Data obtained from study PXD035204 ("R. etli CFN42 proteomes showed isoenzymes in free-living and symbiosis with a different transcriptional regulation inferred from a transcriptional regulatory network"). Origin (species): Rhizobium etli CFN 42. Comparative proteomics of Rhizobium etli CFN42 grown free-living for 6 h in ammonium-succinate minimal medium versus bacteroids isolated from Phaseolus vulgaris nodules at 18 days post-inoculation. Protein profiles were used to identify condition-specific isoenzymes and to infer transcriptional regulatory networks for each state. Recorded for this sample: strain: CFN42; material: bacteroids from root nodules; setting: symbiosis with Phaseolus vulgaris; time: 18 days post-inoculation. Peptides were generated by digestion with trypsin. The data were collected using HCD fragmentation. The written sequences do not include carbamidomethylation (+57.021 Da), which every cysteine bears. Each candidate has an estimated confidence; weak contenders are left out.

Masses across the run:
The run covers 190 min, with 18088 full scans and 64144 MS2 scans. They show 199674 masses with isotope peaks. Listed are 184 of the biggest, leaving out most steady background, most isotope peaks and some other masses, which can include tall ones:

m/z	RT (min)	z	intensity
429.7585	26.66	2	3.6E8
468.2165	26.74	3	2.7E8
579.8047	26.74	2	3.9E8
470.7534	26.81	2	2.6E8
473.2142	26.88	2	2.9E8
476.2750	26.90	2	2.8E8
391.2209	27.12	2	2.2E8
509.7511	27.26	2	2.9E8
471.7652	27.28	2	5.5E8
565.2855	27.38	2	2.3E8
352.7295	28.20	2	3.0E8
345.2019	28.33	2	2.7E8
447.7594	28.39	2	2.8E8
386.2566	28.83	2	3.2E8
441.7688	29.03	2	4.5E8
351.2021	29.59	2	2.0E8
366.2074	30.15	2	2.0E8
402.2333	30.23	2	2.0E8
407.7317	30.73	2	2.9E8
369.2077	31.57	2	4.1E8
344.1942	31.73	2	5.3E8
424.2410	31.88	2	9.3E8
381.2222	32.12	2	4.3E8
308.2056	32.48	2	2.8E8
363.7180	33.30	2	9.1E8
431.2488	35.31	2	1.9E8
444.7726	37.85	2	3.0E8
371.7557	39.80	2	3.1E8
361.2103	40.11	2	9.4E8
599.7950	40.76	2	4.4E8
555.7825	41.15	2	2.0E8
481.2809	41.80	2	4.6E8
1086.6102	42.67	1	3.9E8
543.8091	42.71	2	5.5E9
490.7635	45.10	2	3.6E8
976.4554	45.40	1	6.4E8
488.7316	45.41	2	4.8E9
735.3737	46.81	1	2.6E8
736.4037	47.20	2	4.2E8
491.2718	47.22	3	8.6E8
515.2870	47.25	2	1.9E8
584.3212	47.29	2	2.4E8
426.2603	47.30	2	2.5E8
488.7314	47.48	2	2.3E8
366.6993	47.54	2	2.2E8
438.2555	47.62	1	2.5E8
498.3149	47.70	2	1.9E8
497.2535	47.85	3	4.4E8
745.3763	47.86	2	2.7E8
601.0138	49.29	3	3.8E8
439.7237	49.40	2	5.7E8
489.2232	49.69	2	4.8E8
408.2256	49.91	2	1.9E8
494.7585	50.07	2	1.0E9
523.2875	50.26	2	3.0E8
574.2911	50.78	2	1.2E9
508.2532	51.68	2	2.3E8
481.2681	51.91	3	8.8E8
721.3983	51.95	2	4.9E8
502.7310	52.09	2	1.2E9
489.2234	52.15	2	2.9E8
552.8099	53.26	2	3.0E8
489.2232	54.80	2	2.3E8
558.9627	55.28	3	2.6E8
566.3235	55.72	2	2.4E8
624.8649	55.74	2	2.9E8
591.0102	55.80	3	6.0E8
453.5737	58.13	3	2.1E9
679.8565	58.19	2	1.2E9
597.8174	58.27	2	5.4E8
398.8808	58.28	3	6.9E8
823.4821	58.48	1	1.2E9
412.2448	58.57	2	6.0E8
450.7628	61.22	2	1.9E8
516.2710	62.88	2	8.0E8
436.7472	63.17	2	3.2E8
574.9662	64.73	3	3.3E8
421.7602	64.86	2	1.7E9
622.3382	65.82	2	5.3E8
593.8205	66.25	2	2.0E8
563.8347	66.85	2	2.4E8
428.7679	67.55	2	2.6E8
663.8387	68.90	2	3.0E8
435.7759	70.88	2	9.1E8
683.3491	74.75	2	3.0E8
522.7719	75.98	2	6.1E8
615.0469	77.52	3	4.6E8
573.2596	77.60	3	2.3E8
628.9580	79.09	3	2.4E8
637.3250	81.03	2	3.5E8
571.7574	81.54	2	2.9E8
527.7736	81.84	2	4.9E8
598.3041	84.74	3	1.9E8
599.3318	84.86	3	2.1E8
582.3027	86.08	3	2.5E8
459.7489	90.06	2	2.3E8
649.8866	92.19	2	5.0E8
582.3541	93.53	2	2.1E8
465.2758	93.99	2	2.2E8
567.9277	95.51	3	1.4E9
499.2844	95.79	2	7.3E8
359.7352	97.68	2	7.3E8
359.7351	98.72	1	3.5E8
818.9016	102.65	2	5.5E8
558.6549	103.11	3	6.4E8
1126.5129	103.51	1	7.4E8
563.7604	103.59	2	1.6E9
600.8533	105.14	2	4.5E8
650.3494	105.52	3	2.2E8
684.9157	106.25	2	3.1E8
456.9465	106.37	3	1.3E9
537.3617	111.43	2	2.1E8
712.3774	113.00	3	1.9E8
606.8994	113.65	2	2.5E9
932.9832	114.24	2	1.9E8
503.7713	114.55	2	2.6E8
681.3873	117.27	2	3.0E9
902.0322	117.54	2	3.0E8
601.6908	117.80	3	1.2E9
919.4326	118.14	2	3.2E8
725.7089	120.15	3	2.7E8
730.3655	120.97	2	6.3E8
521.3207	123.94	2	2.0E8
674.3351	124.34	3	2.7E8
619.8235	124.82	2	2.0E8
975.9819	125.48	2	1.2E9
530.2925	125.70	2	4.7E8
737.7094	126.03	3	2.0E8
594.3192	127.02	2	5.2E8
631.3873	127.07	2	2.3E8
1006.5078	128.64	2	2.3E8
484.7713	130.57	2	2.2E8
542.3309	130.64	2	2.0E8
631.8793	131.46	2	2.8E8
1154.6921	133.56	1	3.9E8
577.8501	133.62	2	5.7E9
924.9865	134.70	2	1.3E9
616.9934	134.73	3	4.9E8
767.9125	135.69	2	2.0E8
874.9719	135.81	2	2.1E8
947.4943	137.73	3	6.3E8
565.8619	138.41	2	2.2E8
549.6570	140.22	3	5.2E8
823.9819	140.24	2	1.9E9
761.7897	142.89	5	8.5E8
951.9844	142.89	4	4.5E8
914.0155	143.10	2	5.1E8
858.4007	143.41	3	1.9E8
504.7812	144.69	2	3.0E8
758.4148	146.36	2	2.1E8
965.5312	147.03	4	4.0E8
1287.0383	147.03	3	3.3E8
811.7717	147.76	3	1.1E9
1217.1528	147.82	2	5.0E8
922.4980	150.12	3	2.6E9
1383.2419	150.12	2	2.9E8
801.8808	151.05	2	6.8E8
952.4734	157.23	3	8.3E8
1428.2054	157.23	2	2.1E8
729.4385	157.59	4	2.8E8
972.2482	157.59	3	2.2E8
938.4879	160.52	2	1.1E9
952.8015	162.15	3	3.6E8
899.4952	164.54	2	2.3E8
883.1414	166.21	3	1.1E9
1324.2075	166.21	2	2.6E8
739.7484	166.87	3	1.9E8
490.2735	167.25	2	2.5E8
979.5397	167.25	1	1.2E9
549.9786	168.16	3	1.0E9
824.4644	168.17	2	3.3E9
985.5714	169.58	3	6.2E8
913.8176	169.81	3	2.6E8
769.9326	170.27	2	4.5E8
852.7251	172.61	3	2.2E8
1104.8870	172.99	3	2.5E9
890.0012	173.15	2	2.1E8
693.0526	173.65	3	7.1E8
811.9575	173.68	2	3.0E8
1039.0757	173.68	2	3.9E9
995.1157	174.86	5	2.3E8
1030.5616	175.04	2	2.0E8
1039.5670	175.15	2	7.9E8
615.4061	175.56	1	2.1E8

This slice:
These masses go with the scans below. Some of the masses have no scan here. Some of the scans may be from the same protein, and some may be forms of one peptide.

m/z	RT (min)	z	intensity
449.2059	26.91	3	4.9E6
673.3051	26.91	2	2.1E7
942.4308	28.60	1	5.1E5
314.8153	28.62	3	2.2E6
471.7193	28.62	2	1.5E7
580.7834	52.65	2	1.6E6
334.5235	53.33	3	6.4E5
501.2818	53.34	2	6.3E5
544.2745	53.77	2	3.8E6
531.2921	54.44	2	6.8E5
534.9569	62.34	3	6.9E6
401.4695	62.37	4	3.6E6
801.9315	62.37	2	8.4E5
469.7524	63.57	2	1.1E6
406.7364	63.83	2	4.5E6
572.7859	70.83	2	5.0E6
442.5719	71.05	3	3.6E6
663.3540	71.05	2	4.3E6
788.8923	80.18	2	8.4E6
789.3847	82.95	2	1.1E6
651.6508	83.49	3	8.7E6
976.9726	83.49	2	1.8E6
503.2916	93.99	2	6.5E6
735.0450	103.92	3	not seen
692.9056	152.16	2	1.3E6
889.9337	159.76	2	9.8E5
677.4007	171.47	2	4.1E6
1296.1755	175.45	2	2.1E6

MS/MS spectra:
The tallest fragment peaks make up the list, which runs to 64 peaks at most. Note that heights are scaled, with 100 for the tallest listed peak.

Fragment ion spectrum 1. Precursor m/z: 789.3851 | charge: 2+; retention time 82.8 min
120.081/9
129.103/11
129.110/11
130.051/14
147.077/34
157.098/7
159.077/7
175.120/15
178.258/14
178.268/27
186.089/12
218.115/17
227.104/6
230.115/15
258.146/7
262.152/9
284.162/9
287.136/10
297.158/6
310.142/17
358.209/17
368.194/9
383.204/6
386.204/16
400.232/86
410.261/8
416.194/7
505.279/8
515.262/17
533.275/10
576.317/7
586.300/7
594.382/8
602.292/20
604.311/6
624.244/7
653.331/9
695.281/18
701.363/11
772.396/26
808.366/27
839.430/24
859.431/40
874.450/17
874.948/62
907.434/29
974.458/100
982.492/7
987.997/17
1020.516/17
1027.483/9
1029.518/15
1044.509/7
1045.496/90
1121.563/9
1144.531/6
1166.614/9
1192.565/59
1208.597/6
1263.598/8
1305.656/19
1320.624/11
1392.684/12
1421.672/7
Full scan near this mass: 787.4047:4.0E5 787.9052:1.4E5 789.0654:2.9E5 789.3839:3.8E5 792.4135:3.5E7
Peak identities: 175.120 -> y1, 400.232 -> y3, 515.262 -> y4, 602.292 -> y5, 701.363 -> y6, 772.396 -> y7, 859.431 -> y8, 974.458 -> y9, 1045.496 -> y10, 1192.565 -> y11, 1263.598 -> y12, 1320.624 -> y13, 1421.672 -> y14, 157.098 -> b2, 258.146 -> b3, 386.204 -> b5, 533.275 -> b6, 604.311 -> b7, 383.204 -> y3-NH3, 1027.483 -> y10-H2O, 297.158 -> b4-H2O, 368.194 -> b5-H2O, 586.300 -> b7-H2O, 129.103 -> a2, 358.209 -> a5, 505.279 -> a6, 576.317 -> a7, 159.077 -> int TG, 230.115 -> int TGA, 120.081 -> Imm-F
Top candidate: GVTGAFAN[Deamidated]SAVSDPQR
P(correct): 99%
Close rivals: none found
Protein: Pyrroline-5-carboxylate reductase (proC, Q2K5V4)

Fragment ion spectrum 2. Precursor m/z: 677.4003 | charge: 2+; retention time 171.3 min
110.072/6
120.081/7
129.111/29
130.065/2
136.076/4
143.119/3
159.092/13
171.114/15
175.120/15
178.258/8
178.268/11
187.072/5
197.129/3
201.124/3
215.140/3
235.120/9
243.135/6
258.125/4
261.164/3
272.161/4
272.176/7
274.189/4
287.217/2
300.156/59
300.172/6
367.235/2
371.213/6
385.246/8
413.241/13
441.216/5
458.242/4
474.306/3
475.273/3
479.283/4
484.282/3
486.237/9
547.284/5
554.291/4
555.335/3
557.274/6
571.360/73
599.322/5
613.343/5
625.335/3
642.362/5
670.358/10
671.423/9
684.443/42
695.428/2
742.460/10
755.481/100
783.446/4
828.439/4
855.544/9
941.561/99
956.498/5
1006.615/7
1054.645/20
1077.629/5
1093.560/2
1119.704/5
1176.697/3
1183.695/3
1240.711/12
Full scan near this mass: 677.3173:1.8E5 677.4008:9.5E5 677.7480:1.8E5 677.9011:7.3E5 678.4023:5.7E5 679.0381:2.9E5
Peak identities: 175.120 -> y1, 274.189 -> y2, 474.306 -> y4, 571.360 -> y5, 684.443 -> y6, 755.481 -> y7, 941.561 -> y8, 1054.645 -> y9, 1183.695 -> y10, 1240.711 -> y11, 171.114 -> b2, 300.156 -> b3, 413.241 -> b4, 599.322 -> b5, 670.358 -> b6, 783.446 -> b7, 143.119 -> a2, 272.161 -> a3, 385.246 -> a4, 642.362 -> a6, 187.072 -> int GE, 201.124 -> int SL, 215.140 -> int EL-CO, 243.135 -> int EL, 258.125 -> int WA, 272.176 -> int LW-CO, 300.172 -> int LW, 486.237 -> int GELW, 159.092 -> Imm-W
Top candidate: IGELWALPSLVR
P(correct): 99%
Close rivals: none found
Protein: Beta-1,2-glucan production associated transmembrane protein (ndvB, Q2K345)

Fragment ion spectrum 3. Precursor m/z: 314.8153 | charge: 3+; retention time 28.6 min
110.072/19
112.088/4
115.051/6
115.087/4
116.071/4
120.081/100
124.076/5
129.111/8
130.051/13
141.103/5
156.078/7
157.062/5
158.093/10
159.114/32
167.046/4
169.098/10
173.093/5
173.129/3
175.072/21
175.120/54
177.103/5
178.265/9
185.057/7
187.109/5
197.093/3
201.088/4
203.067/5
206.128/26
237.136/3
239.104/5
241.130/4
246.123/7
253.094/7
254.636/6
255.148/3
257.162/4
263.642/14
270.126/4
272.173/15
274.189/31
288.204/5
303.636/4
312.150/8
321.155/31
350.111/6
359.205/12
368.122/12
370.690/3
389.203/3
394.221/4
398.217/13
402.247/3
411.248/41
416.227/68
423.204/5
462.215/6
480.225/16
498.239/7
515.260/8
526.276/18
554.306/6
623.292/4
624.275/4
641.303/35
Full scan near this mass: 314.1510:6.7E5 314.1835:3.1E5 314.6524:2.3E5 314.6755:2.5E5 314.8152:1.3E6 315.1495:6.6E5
Peak identities: 175.120 -> y1, 274.189 -> y2, 411.248 -> y3, 206.128 -> y3^2+, 526.276 -> y4, 263.642 -> y4^2+, 641.303 -> y5, 321.155 -> y5^2+, 370.690 -> y6^2+, 203.067 -> b2, 158.093 -> y1-NH3, 257.162 -> y2-NH3, 394.221 -> y3-NH3, 254.636 -> y4-H2O^2+, 623.292 -> y5-H2O, 624.275 -> y5-NH3, 312.150 -> y5-H2O^2+, 185.057 -> b2-H2O, 175.072 -> a2, 159.114 -> int SV-CO, 169.098 -> int SV-H2O, 187.109 -> int SV, 237.136 -> int HV, 253.094 -> int DH, 368.122 -> int DDH, 110.072 -> Imm-H, 112.088 -> Imm-R-NH3
Top candidate: DSVDDHVR
P(correct): 99%
Close rivals: none found
Protein: Beta-1,2-glucan production associated transmembrane protein (ndvB, Q2K345)

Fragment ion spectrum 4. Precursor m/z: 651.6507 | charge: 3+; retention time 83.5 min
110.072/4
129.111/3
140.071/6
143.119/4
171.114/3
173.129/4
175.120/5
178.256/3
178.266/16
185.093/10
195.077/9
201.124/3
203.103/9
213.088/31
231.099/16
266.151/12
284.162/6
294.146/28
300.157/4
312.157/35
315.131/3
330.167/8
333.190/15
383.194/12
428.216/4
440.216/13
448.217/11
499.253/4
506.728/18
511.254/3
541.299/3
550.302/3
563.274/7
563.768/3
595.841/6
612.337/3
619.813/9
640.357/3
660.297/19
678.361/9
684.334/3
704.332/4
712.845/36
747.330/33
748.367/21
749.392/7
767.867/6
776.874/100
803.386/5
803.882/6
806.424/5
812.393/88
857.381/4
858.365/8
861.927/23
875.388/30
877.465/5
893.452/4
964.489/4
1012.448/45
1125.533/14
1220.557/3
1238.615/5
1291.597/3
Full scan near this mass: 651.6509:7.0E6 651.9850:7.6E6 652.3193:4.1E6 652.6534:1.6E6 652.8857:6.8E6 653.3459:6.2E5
Peak identities: 175.120 -> y1, 333.190 -> y3, 448.217 -> y4, 660.297 -> y6, 747.330 -> y7, 875.388 -> y8, 1012.448 -> y9, 506.728 -> y9^2+, 1125.533 -> y10, 563.274 -> y10^2+, 1238.615 -> y11, 619.813 -> y11^2+, 684.334 -> y12^2+, 712.845 -> y13^2+, 748.367 -> y14^2+, 776.874 -> y15^2+, 812.393 -> y16^2+, 861.927 -> y17^2+, 231.099 -> b2, 330.167 -> b3, 857.381 -> y8-H2O, 858.365 -> y8-NH3, 704.332 -> y13-NH3^2+, 767.867 -> y15-H2O^2+, 803.386 -> y16-H2O^2+, 803.882 -> y16-NH3^2+, 213.088 -> b2-H2O, 312.157 -> b3-H2O, 383.194 -> b4-H2O, 440.216 -> b5-H2O, 511.254 -> b6-H2O, 203.103 -> a2, 143.119 -> int VA-CO, 171.114 -> int VA, 173.129 -> int TV-CO, 185.093 -> int SP, 201.124 -> int TV, 300.157 -> int GEL, 315.131 -> int GAGE, 110.072 -> Imm-H
Top candidate: ETVAGAGELLHQSPDDASR
P(correct): 99%
Close rivals: none found
Protein: Pyrroline-5-carboxylate reductase (proC, Q2K5V4)

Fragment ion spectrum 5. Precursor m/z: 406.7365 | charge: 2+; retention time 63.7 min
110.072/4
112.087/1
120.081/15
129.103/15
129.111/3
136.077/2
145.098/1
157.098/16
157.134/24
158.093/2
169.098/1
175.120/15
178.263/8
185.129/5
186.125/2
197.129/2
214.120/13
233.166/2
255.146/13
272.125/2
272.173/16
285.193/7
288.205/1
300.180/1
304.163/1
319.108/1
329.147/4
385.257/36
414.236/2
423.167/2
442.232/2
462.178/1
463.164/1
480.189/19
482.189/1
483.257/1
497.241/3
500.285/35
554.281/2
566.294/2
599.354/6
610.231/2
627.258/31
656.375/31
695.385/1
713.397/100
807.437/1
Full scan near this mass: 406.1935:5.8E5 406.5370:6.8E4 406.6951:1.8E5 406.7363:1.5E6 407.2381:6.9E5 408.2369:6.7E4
Peak identities: 175.120 -> y1, 272.173 -> y2, 385.257 -> y3, 500.285 -> y4, 599.354 -> y5, 300.180 -> y5^2+, 656.375 -> y6, 713.397 -> y7, 157.098 -> b2, 214.120 -> b3, 158.093 -> y1-NH3, 255.146 -> y2-NH3, 483.257 -> y4-NH3, 695.385 -> y7-H2O, 129.103 -> a2, 186.125 -> a3, 272.125 -> int GVD, 329.147 -> int GGVD, 112.087 -> Imm-R-NH3
Top candidate: VGGVDIPR
P(correct): 99%
Close rivals: none found
Protein: Beta-1,2-glucan production associated transmembrane protein (ndvB, Q2K345)

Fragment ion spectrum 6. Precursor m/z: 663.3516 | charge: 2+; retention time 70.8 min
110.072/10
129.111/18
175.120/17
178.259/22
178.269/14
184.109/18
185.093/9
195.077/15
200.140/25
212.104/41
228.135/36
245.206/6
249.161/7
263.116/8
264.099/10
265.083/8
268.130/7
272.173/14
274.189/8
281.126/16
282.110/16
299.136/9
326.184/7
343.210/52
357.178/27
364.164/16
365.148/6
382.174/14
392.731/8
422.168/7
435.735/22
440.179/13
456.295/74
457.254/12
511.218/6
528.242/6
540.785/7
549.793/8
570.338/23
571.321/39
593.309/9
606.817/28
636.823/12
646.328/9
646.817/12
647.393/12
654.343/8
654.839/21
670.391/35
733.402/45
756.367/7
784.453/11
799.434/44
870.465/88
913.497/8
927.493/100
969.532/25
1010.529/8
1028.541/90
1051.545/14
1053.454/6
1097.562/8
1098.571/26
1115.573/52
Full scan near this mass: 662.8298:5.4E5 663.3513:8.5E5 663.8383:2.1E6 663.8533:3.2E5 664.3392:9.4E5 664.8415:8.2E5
Peak identities: 175.120 -> y1, 272.173 -> y2, 457.254 -> y4, 570.338 -> y5, 733.402 -> y6, 870.465 -> y7, 435.735 -> y7^2+, 969.532 -> y8, 1098.571 -> y9, 549.793 -> y9^2+, 228.135 -> b2, 357.178 -> b3, 593.309 -> b5, 756.367 -> b6, 540.785 -> y9-H2O^2+, 200.140 -> a2, 654.343 -> p-H2O^2+, 654.839 -> p-NH3^2+, 110.072 -> Imm-H
Top candidate: NLEVHYLANPR
P(correct): 98%
Close rivals: none found
Protein: Beta-1,2-glucan production associated transmembrane protein (ndvB, Q2K345)
Probable co-eluting peptide: NPSTGAEVDIPAR [z=2] - 212.104 -> b2, 299.136 -> b3, 343.210 -> y3, 456.295 -> y4, 528.242 -> b6, 571.321 -> y5, 670.391 -> y6, 799.434 -> y7, 927.493 -> y9, 1028.541 -> y10, 1115.573 -> y11

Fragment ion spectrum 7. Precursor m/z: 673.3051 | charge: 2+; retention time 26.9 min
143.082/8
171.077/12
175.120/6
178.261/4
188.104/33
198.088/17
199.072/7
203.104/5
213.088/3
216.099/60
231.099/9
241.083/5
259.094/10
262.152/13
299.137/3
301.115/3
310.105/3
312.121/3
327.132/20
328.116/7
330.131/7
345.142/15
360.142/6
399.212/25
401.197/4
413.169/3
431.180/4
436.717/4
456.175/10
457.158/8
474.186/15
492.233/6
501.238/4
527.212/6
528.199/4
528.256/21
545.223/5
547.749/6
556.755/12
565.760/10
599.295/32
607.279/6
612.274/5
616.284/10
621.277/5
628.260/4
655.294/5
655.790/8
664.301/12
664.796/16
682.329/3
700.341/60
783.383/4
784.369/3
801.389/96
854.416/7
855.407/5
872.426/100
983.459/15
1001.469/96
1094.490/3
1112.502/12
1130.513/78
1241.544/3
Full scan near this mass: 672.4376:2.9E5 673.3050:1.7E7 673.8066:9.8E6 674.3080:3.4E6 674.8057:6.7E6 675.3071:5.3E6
Peak identities: 175.120 -> y1, 262.152 -> y2, 399.212 -> y3, 528.256 -> y4, 599.295 -> y5, 700.341 -> y6, 801.389 -> y7, 401.197 -> y7^2+, 872.426 -> y8, 436.717 -> y8^2+, 1001.469 -> y9, 501.238 -> y9^2+, 1130.513 -> y10, 565.760 -> y10^2+, 616.284 -> y11^2+, 216.099 -> b2, 345.142 -> b3, 474.186 -> b4, 545.223 -> b5, 682.329 -> y6-H2O, 783.383 -> y7-H2O, 784.369 -> y7-NH3, 854.416 -> y8-H2O, 855.407 -> y8-NH3, 983.459 -> y9-H2O, 492.233 -> y9-H2O^2+, 1112.502 -> y10-H2O, 556.755 -> y10-H2O^2+, 607.279 -> y11-H2O^2+, 198.088 -> b2-H2O, 199.072 -> b2-NH3, 327.132 -> b3-H2O, 328.116 -> b3-NH3, 456.175 -> b4-H2O, 457.158 -> b4-NH3, 527.212 -> b5-H2O, 528.199 -> b5-NH3, 628.260 -> b6-H2O, 188.104 -> a2, 664.301 -> p-H2O^2+, 664.796 -> p-NH3^2+, 203.104 -> int TT, 213.088 -> int TE-H2O, 231.099 -> int TE, 241.083 -> int EE-H2O, 259.094 -> int EE, 312.121 -> int EEA-H2O, 330.131 -> int EEA, 360.142 -> int TEE, 431.180 -> int TEEA
Top candidate: NTEEATTAEHSR
P(correct): 99%
Close rivals: none found
Protein: Beta-1,2-glucan production associated transmembrane protein (ndvB, Q2K345)

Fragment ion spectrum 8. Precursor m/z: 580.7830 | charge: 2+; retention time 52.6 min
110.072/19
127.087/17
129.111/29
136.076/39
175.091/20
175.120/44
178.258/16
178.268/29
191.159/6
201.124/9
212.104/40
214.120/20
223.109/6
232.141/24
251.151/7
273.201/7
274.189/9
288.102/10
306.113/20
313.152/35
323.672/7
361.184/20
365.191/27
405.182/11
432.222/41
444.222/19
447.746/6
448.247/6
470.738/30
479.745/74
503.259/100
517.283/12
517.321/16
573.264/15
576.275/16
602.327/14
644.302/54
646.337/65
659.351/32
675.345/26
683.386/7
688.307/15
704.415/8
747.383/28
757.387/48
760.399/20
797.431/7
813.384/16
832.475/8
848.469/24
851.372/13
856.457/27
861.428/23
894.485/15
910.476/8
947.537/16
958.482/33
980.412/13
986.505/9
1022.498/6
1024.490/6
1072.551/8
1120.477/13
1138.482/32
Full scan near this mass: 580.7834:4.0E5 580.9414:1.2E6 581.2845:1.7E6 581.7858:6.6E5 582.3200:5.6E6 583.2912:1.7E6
Peak identities: 175.120 -> y1, 232.141 -> y2, 646.337 -> y6, 323.672 -> y6^2+, 747.383 -> y7, 861.428 -> y8, 958.482 -> y9, 479.745 -> y9^2+, 683.386 -> y7-CH4SO, 365.191 -> y7-H2O^2+, 797.431 -> y8-CH4SO, 894.485 -> y9-CH4SO, 447.746 -> y9-CH4SO^2+, 470.738 -> y9-H2O^2+, 175.091 -> a2, 313.152 -> int PNT, 448.247 -> y9-CH4SO^2+ iso1
Top candidate: AMPNTPAM[Oxidation]VGR
P(correct): 99%
Close rivals: none found
Protein: Pyrroline-5-carboxylate reductase (proC, Q2K5V4)

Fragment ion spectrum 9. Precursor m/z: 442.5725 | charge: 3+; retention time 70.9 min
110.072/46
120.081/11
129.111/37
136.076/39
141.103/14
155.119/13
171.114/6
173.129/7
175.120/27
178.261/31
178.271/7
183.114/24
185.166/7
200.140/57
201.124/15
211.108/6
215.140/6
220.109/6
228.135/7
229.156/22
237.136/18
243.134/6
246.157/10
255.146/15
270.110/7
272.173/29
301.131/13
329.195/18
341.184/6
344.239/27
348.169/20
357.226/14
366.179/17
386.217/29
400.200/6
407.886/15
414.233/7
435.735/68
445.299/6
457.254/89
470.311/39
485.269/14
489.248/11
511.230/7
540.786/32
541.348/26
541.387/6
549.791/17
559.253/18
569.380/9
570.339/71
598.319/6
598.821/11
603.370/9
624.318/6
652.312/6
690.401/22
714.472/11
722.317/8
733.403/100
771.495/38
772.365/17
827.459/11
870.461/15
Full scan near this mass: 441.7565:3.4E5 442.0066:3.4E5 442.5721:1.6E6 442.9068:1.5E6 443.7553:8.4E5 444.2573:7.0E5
The same neutral mass as scan 6, at another charge and at about the same time. Shared peaks include scan 6's y1, y2, y4, y5, y6, y7, y7^2+ and y9^2+.
Peak identities: 175.120 -> y1, 272.173 -> y2, 386.217 -> y3, 457.254 -> y4, 570.339 -> y5, 733.403 -> y6, 870.461 -> y7, 435.735 -> y7^2+, 485.269 -> y8^2+, 549.791 -> y9^2+, 228.135 -> b2, 255.146 -> y2-NH3, 540.786 -> y9-H2O^2+, 211.108 -> b2-NH3, 200.140 -> a2, 215.140 -> int LE-CO, 237.136 -> int VH, 243.134 -> int LE, 301.131 -> int HY, 348.169 -> int EVH-H2O, 366.179 -> int EVH, 400.200 -> int VHY, 110.072 -> Imm-H, 136.076 -> Imm-Y
Top candidate: NLEVHYLANPR
P(correct): 99%
Close rivals: none found
Protein: Beta-1,2-glucan production associated transmembrane protein (ndvB, Q2K345)

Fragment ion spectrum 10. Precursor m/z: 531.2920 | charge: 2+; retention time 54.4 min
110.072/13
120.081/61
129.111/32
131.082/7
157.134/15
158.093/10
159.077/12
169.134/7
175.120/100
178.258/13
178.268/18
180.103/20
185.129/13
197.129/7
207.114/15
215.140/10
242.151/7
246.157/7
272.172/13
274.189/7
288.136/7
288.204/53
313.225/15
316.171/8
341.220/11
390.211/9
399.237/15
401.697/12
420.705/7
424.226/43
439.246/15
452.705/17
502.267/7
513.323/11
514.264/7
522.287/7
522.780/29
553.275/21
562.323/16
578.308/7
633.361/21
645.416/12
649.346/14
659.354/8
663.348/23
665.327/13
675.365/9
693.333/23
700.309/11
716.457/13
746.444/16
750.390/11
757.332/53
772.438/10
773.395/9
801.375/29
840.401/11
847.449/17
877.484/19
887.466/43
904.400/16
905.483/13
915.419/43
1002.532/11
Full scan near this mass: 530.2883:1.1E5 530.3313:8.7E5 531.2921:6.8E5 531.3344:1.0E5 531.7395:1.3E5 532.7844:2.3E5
Peak identities: 175.120 -> y1, 663.348 -> y5, 905.483 -> y7, 399.237 -> b3, 659.354 -> b5, 772.438 -> b6, 887.466 -> b7, 158.093 -> y1-NH3, 522.287 -> p-H2O^2+, 522.780 -> p-NH3^2+
Top candidate: RLEPYLDR
P(correct): 99%
Close rivals: none found
Protein: Hypothetical conserved protein (RHE_CH01961, Q2K8T9)

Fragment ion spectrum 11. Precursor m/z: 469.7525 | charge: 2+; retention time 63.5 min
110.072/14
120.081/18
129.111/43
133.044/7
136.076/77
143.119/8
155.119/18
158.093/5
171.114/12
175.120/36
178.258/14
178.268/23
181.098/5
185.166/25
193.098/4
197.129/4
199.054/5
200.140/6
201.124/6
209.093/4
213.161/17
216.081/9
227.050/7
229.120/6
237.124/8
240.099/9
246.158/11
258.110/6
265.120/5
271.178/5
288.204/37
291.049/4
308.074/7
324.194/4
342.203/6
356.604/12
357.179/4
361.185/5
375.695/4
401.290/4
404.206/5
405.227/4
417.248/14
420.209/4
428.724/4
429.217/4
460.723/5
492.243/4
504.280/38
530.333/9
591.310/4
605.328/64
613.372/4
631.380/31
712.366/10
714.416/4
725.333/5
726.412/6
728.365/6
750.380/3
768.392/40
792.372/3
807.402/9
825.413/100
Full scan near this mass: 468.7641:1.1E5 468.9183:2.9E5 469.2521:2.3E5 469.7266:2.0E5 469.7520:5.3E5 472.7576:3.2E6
Peak identities: 175.120 -> y1, 288.204 -> y2, 417.248 -> y3, 504.280 -> y4, 605.328 -> y5, 768.392 -> y6, 825.413 -> y7, 171.114 -> b2, 158.093 -> y1-NH3, 271.178 -> y2-NH3, 750.380 -> y6-H2O, 375.695 -> y6-H2O^2+, 807.402 -> y7-H2O, 404.206 -> y7-H2O^2+, 143.119 -> a2, 237.124 -> int YT-CO, 265.120 -> int YT, 136.076 -> Imm-Y
Top candidate: LGYTSELR
P(correct): 99%
Close rivals: none found
Protein: Hypothetical conserved protein (RHE_CH01961, Q2K8T9)

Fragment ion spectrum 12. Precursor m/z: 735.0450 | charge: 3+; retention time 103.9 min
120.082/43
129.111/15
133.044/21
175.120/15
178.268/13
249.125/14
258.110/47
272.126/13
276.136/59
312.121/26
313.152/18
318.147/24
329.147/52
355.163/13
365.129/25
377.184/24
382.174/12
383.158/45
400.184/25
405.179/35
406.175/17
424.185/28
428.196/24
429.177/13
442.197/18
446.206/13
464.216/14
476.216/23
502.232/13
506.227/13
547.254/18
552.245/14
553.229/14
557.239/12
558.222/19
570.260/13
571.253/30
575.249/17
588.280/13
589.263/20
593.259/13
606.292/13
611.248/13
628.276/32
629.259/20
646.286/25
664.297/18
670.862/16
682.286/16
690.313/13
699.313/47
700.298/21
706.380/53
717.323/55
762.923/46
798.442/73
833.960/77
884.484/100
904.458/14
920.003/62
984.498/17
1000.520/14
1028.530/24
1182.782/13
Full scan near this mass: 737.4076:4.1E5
Peak identities: 175.120 -> y1, 984.498 -> y10, 670.862 -> y13^2+, 706.380 -> y14^2+, 762.923 -> y15^2+, 798.442 -> y16^2+, 833.960 -> y17^2+, 884.484 -> y18^2+, 920.003 -> y19^2+, 1028.530 -> y21^2+, 365.129 -> b3, 120.082 -> Imm-F, 133.044 -> Imm-C(cam)
Top candidate: FGCATAAIAVTRPGTAPAMPSR
P(correct): 90%
Close rivals: none found
Protein: Ribokinase (rbsK, A0A7W6Y7L0)

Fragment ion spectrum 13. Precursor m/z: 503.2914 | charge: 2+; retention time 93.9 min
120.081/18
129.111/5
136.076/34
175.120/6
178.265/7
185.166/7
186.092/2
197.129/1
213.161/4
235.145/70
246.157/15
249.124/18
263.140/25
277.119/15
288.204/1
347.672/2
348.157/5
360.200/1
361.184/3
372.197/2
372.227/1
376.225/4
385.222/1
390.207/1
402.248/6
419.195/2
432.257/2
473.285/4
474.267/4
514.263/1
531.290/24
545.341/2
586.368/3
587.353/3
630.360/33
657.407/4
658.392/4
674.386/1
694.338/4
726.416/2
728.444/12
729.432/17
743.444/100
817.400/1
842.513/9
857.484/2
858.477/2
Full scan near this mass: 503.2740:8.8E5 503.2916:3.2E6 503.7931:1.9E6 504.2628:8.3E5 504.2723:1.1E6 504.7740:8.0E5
Peak identities: 175.120 -> y1, 288.204 -> y2, 402.248 -> y3, 531.290 -> y4, 630.360 -> y5, 743.444 -> y6, 372.227 -> y6^2+, 842.513 -> y7, 263.140 -> b2, 376.225 -> b3, 385.222 -> y3-NH3, 514.263 -> y4-NH3, 726.416 -> y6-NH3, 235.145 -> a2, 185.166 -> int VL-CO, 213.161 -> int VL, 136.076 -> Imm-Y
Top candidate: YVLVENLR
P(correct): 99%
Close rivals: none found
Protein: Beta-1,2-glucan production associated transmembrane protein (ndvB, Q2K345)

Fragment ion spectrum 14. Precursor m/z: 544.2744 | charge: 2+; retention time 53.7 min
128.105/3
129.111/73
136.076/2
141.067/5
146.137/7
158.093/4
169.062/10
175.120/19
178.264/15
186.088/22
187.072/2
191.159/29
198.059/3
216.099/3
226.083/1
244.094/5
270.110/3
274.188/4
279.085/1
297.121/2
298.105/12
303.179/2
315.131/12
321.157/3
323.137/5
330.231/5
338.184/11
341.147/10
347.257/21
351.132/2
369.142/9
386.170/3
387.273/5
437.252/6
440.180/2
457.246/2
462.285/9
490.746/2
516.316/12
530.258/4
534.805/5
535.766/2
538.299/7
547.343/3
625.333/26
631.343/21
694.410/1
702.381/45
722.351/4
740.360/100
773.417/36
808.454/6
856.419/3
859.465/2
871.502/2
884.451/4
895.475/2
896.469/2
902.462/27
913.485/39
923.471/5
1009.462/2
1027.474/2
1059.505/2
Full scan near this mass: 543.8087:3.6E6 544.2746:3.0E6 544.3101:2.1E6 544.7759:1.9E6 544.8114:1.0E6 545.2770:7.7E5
Peak identities: 175.120 -> y1, 274.188 -> y2, 387.273 -> y3, 516.316 -> y4, 631.343 -> y5, 702.381 -> y6, 773.417 -> y7, 902.462 -> y8, 186.088 -> b2, 315.131 -> b3, 386.170 -> b4, 884.451 -> y8-H2O, 169.062 -> b2-NH3, 297.121 -> b3-H2O, 298.105 -> b3-NH3, 369.142 -> b4-NH3, 440.180 -> b5-NH3, 158.093 -> a2, 535.766 -> p-NH3^2+
Top candidate: ANEAADELVR
P(correct): 99%
Close rivals: none found
Protein: Beta-1,2-glucan production associated transmembrane protein (ndvB, Q2K345)

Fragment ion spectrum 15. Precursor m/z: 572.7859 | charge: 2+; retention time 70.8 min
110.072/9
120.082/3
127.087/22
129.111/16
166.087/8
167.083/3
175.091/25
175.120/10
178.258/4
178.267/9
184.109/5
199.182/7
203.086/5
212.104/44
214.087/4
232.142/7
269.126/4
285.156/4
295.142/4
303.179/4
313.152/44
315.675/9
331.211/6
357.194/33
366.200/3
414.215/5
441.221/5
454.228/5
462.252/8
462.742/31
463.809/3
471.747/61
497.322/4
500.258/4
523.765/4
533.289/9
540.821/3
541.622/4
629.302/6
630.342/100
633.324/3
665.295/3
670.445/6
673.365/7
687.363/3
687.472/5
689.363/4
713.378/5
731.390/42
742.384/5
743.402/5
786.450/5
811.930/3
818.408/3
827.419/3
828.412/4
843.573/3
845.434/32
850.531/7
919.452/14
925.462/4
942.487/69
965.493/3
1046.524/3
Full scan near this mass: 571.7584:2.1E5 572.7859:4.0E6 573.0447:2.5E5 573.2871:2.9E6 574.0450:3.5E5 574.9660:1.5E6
Relative to scan 8, the neutral mass is about 15.99 Da lighter. Shared peaks include scan 8's y1 and y2. Moved by the same mass, divided by the ion's charge: scan 8's y6 to 630.342, y6^2+ to 315.675, y7 to 731.390, y8 to 845.434, y9 to 942.487.
Peak identities: 175.120 -> y1, 232.142 -> y2, 331.211 -> y3, 462.252 -> y4, 533.289 -> y5, 630.342 -> y6, 315.675 -> y6^2+, 731.390 -> y7, 366.200 -> y7^2+, 845.434 -> y8, 942.487 -> y9, 471.747 -> y9^2+, 203.086 -> b2, 713.378 -> y7-H2O, 357.194 -> y7-H2O^2+, 827.419 -> y8-H2O, 828.412 -> y8-NH3, 414.215 -> y8-H2O^2+, 925.462 -> y9-NH3, 462.742 -> y9-H2O^2+, 175.091 -> a2, 184.109 -> int PN-CO, 212.104 -> int PN, 295.142 -> int PNT-H2O, 313.152 -> int PNT
Top candidate: AMPNTPAMVGR
P(correct): 99%
Close rivals: none found
Protein: Pyrroline-5-carboxylate reductase (proC, Q2K5V4)

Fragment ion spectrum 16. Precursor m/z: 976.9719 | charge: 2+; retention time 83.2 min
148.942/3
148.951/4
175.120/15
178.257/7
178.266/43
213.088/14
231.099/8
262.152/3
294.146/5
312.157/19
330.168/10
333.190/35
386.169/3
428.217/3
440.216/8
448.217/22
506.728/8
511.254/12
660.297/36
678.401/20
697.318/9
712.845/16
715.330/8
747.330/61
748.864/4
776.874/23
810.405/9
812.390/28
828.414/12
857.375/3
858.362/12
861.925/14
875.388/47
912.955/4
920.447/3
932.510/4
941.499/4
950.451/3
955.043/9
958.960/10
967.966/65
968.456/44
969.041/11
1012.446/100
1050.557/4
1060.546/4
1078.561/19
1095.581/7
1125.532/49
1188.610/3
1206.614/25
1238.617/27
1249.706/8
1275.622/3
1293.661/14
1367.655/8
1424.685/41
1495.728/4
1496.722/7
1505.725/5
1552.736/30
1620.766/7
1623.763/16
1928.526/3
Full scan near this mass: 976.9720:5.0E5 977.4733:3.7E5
Same neutral mass as scan 4, at another charge and at about the same time. Shared peaks include that scan's y9, y9^2+, y10, y11, y13^2+, y15^2+, y16^2+ and y17^2+.
Peak identities: 175.120 -> y1, 262.152 -> y2, 333.190 -> y3, 448.217 -> y4, 660.297 -> y6, 747.330 -> y7, 875.388 -> y8, 1012.446 -> y9, 506.728 -> y9^2+, 1125.532 -> y10, 1238.617 -> y11, 1367.655 -> y12, 1424.685 -> y13, 712.845 -> y13^2+, 1495.728 -> y14, 1552.736 -> y15, 776.874 -> y15^2+, 1623.763 -> y16, 812.390 -> y16^2+, 861.925 -> y17^2+, 231.099 -> b2, 330.168 -> b3, 715.330 -> b8, 828.414 -> b9, 941.499 -> b10, 1078.561 -> b11, 1206.614 -> b12, 1293.661 -> b13, 1505.725 -> b15, 1620.766 -> b16, 857.375 -> y8-H2O, 858.362 -> y8-NH3, 213.088 -> b2-H2O, 312.157 -> b3-H2O, 440.216 -> b5-H2O, 511.254 -> b6-H2O, 697.318 -> b8-H2O, 810.405 -> b9-H2O, 1060.546 -> b11-H2O, 1188.610 -> b12-H2O, 1050.557 -> a11, 967.966 -> p-H2O^2+, 968.456 -> p-NH3^2+
Top candidate: ETVAGAGELLHQSPDDASR
P(correct): 99%
Close rivals: none found
Protein: Pyrroline-5-carboxylate reductase (proC, Q2K5V4)

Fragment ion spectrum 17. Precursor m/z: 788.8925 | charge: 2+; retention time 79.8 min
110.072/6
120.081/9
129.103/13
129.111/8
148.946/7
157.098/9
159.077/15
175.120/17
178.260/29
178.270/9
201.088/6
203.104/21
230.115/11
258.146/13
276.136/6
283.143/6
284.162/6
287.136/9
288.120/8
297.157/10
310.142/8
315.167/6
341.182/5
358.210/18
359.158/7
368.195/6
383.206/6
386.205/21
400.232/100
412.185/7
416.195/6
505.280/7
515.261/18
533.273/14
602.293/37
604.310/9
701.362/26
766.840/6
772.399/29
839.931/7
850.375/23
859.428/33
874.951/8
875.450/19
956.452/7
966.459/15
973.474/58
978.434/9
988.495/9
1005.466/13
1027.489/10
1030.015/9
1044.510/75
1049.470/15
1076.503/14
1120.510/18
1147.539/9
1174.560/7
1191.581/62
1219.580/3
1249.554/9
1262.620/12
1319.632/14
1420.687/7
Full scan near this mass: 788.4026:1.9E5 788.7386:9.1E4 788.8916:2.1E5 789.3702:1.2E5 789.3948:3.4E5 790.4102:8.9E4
Relative to scan 1, the neutral mass is about 0.99 Da lighter. Recurring here: scan 1's b7, y1, y3, y4, y5, y6, y7 and y8. Moved by the same mass: that scan's y9 to 973.474, y10 to 1044.510, y11 to 1191.581, y12 to 1262.620, y13 to 1319.632.
Peak identities: 175.120 -> y1, 400.232 -> y3, 515.261 -> y4, 602.293 -> y5, 701.362 -> y6, 772.399 -> y7, 859.428 -> y8, 973.474 -> y9, 1044.510 -> y10, 1191.581 -> y11, 1262.620 -> y12, 1319.632 -> y13, 1420.687 -> y14, 157.098 -> b2, 258.146 -> b3, 315.167 -> b4, 386.205 -> b5, 533.273 -> b6, 604.310 -> b7, 383.206 -> y3-NH3, 956.452 -> y9-NH3, 1027.489 -> y10-NH3, 1174.560 -> y11-NH3, 297.157 -> b4-H2O, 368.195 -> b5-H2O, 129.103 -> a2, 358.210 -> a5, 505.280 -> a6, 230.115 -> int TGA, 276.136 -> int GAF, 120.081 -> Imm-F
Top candidate: GVTGAFANSAVSDPQR
P(correct): 99%
Close rivals: none found
Protein: Pyrroline-5-carboxylate reductase (proC, Q2K5V4)
Probable co-eluting peptide: SAVAEAAQGMEGEATR [z=2] - 159.077 -> b2, 850.375 -> y8, 978.434 -> y9, 1049.470 -> y10, 1120.510 -> y11, 1249.554 -> y12

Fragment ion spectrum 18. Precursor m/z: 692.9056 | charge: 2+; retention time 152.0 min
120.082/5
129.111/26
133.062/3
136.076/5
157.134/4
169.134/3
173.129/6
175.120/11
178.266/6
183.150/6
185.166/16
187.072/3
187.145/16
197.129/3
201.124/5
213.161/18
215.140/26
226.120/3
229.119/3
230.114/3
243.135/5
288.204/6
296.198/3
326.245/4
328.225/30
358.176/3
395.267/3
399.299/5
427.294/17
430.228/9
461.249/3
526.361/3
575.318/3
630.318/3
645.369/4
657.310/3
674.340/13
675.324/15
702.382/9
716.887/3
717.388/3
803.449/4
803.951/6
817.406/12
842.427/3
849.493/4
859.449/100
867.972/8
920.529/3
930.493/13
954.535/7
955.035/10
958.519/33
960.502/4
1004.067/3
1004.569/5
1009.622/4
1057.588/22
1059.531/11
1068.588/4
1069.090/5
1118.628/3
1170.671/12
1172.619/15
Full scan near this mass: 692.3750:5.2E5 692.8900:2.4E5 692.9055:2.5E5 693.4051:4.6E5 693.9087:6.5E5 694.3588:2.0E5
Peak identities: 175.120 -> y1, 859.449 -> y7, 430.228 -> y7^2+, 958.519 -> y8, 1057.588 -> y9, 1170.671 -> y10, 215.140 -> b2, 328.225 -> b3, 427.294 -> b4, 526.361 -> b5, 1009.622 -> b9, 842.427 -> y7-NH3, 197.129 -> b2-H2O, 187.145 -> a2, 399.299 -> a4, 173.129 -> int IS-CO, 201.124 -> int IS, 296.198 -> int VVP
Top candidate: TLLVVPCLISNR
P(correct): 99%
Close rivals: none found
Protein: Beta-1,2-glucan production associated transmembrane protein (ndvB, Q2K345)
Probable co-eluting peptide: LVLELDGEIVER [z=2] - 213.161 -> b2, 326.245 -> b3, 702.382 -> y6, 817.406 -> y7, 930.493 -> y8, 1059.531 -> y9, 1172.619 -> y10

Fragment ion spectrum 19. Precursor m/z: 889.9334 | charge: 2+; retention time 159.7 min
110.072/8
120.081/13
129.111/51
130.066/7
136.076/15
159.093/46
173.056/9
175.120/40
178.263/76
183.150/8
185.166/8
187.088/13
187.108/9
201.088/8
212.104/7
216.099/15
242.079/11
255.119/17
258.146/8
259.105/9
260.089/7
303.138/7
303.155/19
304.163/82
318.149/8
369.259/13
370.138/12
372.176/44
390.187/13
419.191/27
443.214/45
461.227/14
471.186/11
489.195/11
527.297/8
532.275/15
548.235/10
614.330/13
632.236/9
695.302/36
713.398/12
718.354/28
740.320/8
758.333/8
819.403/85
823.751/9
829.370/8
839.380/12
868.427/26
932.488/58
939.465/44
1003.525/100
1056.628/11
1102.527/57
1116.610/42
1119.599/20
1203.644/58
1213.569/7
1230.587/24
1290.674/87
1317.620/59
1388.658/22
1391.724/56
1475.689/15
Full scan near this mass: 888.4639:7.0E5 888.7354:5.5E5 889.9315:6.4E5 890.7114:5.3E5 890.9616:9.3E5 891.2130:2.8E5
Peak identities: 175.120 -> y1, 304.163 -> y2, 419.191 -> y3, 532.275 -> y4, 718.354 -> y5, 819.403 -> y6, 932.488 -> y7, 1003.525 -> y8, 1116.610 -> y9, 1203.644 -> y10, 1290.674 -> y11, 1391.724 -> y12, 173.056 -> b2, 260.089 -> b3, 489.195 -> b5, 242.079 -> b3-H2O, 370.138 -> b4-H2O, 471.186 -> b5-H2O, 758.333 -> b8-H2O, 829.370 -> b9-H2O, 216.099 -> int SQ, 159.093 -> Imm-W
Top candidate: DGSQTSSLAITWLDER
P(correct): 99%
Close rivals: none found
Protein: Beta-1,2-glucan production associated transmembrane protein (ndvB, Q2K345)

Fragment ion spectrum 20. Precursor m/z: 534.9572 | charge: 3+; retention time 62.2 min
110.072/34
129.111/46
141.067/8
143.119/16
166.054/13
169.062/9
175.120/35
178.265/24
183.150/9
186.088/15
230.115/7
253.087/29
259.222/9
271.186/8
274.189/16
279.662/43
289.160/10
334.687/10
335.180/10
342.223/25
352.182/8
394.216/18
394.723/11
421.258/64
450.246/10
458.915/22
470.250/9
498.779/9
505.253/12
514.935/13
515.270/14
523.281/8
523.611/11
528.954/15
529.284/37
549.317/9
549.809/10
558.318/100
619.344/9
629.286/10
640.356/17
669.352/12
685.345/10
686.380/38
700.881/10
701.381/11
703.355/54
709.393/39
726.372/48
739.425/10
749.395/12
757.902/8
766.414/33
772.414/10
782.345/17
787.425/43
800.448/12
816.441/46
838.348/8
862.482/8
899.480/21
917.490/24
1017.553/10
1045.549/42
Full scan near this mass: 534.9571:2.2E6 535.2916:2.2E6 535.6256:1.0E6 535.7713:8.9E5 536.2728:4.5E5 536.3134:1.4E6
Peak identities: 175.120 -> y1, 274.189 -> y2, 421.258 -> y3, 558.318 -> y4, 279.662 -> y4^2+, 686.380 -> y5, 787.425 -> y6, 394.216 -> y6^2+, 549.809 -> y9^2+, 709.393 -> y11^2+, 766.414 -> y12^2+, 186.088 -> b2, 505.253 -> b4, 703.355 -> b6, 352.182 -> b6^2+, 816.441 -> b7, 917.490 -> b8, 1045.549 -> b9, 523.281 -> b9^2+, 669.352 -> y5-NH3, 335.180 -> y5-NH3^2+, 619.344 -> y10-NH3^2+, 700.881 -> y11-NH3^2+, 757.902 -> y12-NH3^2+, 169.062 -> b2-NH3, 685.345 -> b6-H2O, 899.480 -> b8-H2O, 450.246 -> b8-H2O^2+, 1017.553 -> a9, 528.954 -> p-H2O^3+, 529.284 -> p-NH3^3+, 230.115 -> int TQ, 110.072 -> Imm-H, 701.381 -> y11-NH3^2+ iso1
Top candidate: ANYRPTITQHFVR
P(correct): 99%
Close rivals: none found
Protein: Beta-1,2-glucan production associated transmembrane protein (ndvB, Q2K345)

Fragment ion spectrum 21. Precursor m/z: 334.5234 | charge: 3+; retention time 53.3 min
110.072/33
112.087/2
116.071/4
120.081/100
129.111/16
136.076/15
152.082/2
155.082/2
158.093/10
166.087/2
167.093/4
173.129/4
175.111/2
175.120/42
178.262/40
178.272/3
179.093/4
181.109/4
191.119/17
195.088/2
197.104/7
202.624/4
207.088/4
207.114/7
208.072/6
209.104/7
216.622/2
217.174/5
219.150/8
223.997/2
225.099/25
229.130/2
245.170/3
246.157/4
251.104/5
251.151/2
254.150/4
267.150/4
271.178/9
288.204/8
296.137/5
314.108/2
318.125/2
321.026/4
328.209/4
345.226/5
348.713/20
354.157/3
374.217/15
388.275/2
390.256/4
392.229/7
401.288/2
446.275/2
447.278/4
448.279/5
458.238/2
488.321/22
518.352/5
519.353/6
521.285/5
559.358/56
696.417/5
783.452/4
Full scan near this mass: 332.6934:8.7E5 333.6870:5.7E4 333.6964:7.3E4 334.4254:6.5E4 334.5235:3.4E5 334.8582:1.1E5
Peak identities: 175.120 -> y1, 288.204 -> y2, 401.288 -> y3, 488.321 -> y4, 559.358 -> y5, 696.417 -> y6, 348.713 -> y6^2+, 783.452 -> y7, 392.229 -> y7^2+, 158.093 -> y1-NH3, 271.178 -> y2-NH3, 191.119 -> a2, 181.109 -> int HA-CO, 197.104 -> int SH-CO, 207.088 -> int SH-H2O, 209.104 -> int HA, 225.099 -> int SH, 296.137 -> int SHA, 110.072 -> Imm-H, 112.087 -> Imm-R-NH3, 120.081 -> Imm-F
Top candidate: AFSHASLLR
P(correct): 99%
Close rivals: none found
Protein: Hypothetical conserved protein (RHE_CH01961, Q2K8T9)

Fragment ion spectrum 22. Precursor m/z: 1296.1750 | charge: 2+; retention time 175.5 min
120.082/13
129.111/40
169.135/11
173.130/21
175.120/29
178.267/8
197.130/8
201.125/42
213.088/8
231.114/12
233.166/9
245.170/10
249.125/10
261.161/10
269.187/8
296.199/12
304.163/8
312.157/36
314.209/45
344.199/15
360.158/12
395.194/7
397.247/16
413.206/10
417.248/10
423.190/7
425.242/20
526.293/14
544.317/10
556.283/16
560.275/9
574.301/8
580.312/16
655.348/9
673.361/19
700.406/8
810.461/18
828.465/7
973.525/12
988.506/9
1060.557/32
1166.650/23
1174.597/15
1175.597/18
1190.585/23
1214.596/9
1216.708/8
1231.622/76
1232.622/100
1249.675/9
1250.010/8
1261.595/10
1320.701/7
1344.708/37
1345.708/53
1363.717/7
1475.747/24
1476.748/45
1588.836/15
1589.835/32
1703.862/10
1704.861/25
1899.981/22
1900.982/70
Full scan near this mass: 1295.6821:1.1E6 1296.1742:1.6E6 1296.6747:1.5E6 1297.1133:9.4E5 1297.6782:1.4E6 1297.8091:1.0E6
Peak identities: none
Top candidate: no peptide assigned

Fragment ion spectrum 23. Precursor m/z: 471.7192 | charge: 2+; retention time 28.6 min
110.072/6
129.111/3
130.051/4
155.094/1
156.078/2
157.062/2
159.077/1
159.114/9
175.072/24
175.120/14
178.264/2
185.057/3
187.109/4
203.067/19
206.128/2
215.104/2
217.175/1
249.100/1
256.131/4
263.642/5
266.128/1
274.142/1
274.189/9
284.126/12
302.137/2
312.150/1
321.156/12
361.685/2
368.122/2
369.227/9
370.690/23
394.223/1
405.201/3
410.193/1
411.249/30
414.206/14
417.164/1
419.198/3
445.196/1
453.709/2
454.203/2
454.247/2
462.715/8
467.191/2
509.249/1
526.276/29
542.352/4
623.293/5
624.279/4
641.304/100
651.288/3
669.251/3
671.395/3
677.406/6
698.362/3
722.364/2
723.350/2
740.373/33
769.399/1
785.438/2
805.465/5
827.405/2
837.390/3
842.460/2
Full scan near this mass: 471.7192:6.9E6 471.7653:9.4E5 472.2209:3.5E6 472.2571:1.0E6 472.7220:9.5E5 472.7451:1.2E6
The same neutral mass as scan 3, at another charge and at about the same time. Recurring here: that scan's y1, y2, y3, y4, y4^2+, y5, y5^2+ and y6^2+.
Peak identities: 175.120 -> y1, 274.189 -> y2, 411.249 -> y3, 526.276 -> y4, 263.642 -> y4^2+, 641.304 -> y5, 321.156 -> y5^2+, 740.373 -> y6, 370.690 -> y6^2+, 827.405 -> y7, 414.206 -> y7^2+, 203.067 -> b2, 302.137 -> b3, 417.164 -> b4, 669.251 -> b6, 394.223 -> y3-NH3, 509.249 -> y4-NH3, 623.293 -> y5-H2O, 624.279 -> y5-NH3, 312.150 -> y5-H2O^2+, 722.364 -> y6-H2O, 723.350 -> y6-NH3, 361.685 -> y6-H2O^2+, 405.201 -> y7-H2O^2+, 185.057 -> b2-H2O, 284.126 -> b3-H2O, 175.072 -> a2, 274.142 -> a3, 462.715 -> p-H2O^2+, 159.114 -> int SV-CO, 187.109 -> int SV, 215.104 -> int VD, 368.122 -> int DDH, 467.191 -> int VDDH, 110.072 -> Imm-H
Top candidate: DSVDDHVR
P(correct): 99%
Close rivals: none found
Protein: Beta-1,2-glucan production associated transmembrane protein (ndvB, Q2K345)

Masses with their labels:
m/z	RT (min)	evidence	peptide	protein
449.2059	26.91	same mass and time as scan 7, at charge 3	NTEEATTAEHSR	ndvB
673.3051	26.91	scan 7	NTEEATTAEHSR	ndvB
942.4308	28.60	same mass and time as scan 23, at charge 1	DSVDDHVR	ndvB
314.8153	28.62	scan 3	DSVDDHVR	ndvB
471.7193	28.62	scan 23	DSVDDHVR	ndvB
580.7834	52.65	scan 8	AMPNTPAM[Oxidation]VGR	proC
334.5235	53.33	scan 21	AFSHASLLR	Hypothetical conserved protein (Q2K8T9)
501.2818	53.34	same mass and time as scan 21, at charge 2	AFSHASLLR	Hypothetical conserved protein (Q2K8T9)
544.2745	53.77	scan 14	ANEAADELVR	ndvB
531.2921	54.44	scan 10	RLEPYLDR	Hypothetical conserved protein (Q2K8T9)
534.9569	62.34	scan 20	ANYRPTITQHFVR	ndvB
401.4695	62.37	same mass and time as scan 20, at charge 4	ANYRPTITQHFVR	ndvB
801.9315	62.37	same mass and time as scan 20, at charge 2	ANYRPTITQHFVR	ndvB
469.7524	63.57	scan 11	LGYTSELR	Hypothetical conserved protein (Q2K8T9)
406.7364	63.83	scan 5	VGGVDIPR	ndvB
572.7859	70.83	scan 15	AMPNTPAMVGR	proC
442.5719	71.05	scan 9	NLEVHYLANPR	ndvB
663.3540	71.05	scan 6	NLEVHYLANPR	ndvB
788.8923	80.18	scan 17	GVTGAFANSAVSDPQR	proC
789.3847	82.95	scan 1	GVTGAFAN[Deamidated]SAVSDPQR	proC
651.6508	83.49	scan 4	ETVAGAGELLHQSPDDASR	proC
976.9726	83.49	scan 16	ETVAGAGELLHQSPDDASR	proC
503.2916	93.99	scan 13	YVLVENLR	ndvB
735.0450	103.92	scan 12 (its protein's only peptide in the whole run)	FGCATAAIAVTRPGTAPAMPSR	rbsK (rests on one peptide)
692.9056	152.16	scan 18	TLLVVPCLISNR	ndvB
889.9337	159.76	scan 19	DGSQTSSLAITWLDER	ndvB
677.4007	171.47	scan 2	IGELWALPSLVR	ndvB
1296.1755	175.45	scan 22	not assigned	-

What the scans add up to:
- Scans 1, 4, 8, 15, 16 and 17: 3 peptides of Pyrroline-5-carboxylate reductase (proC, Q2K5V4). These scans cover residues 123-149 and 212-230 of its 275 residues.
- Scans 2, 3, 5, 6, 7, 9, 13, 14, 18, 19, 20 and 23: 10 peptides of Beta-1,2-glucan production associated transmembrane protein (ndvB, Q2K345). These scans cover residues 109-116, 152-171, 187-196, 229-244, 251-262, 374-386 and 472-502 of its 2825 residues.
- Scans 10, 11 and 21: 3 peptides of Hypothetical conserved protein (RHE_CH01961, Q2K8T9). These scans cover residues 62-69, 85-93 and 96-103 of its 170 residues.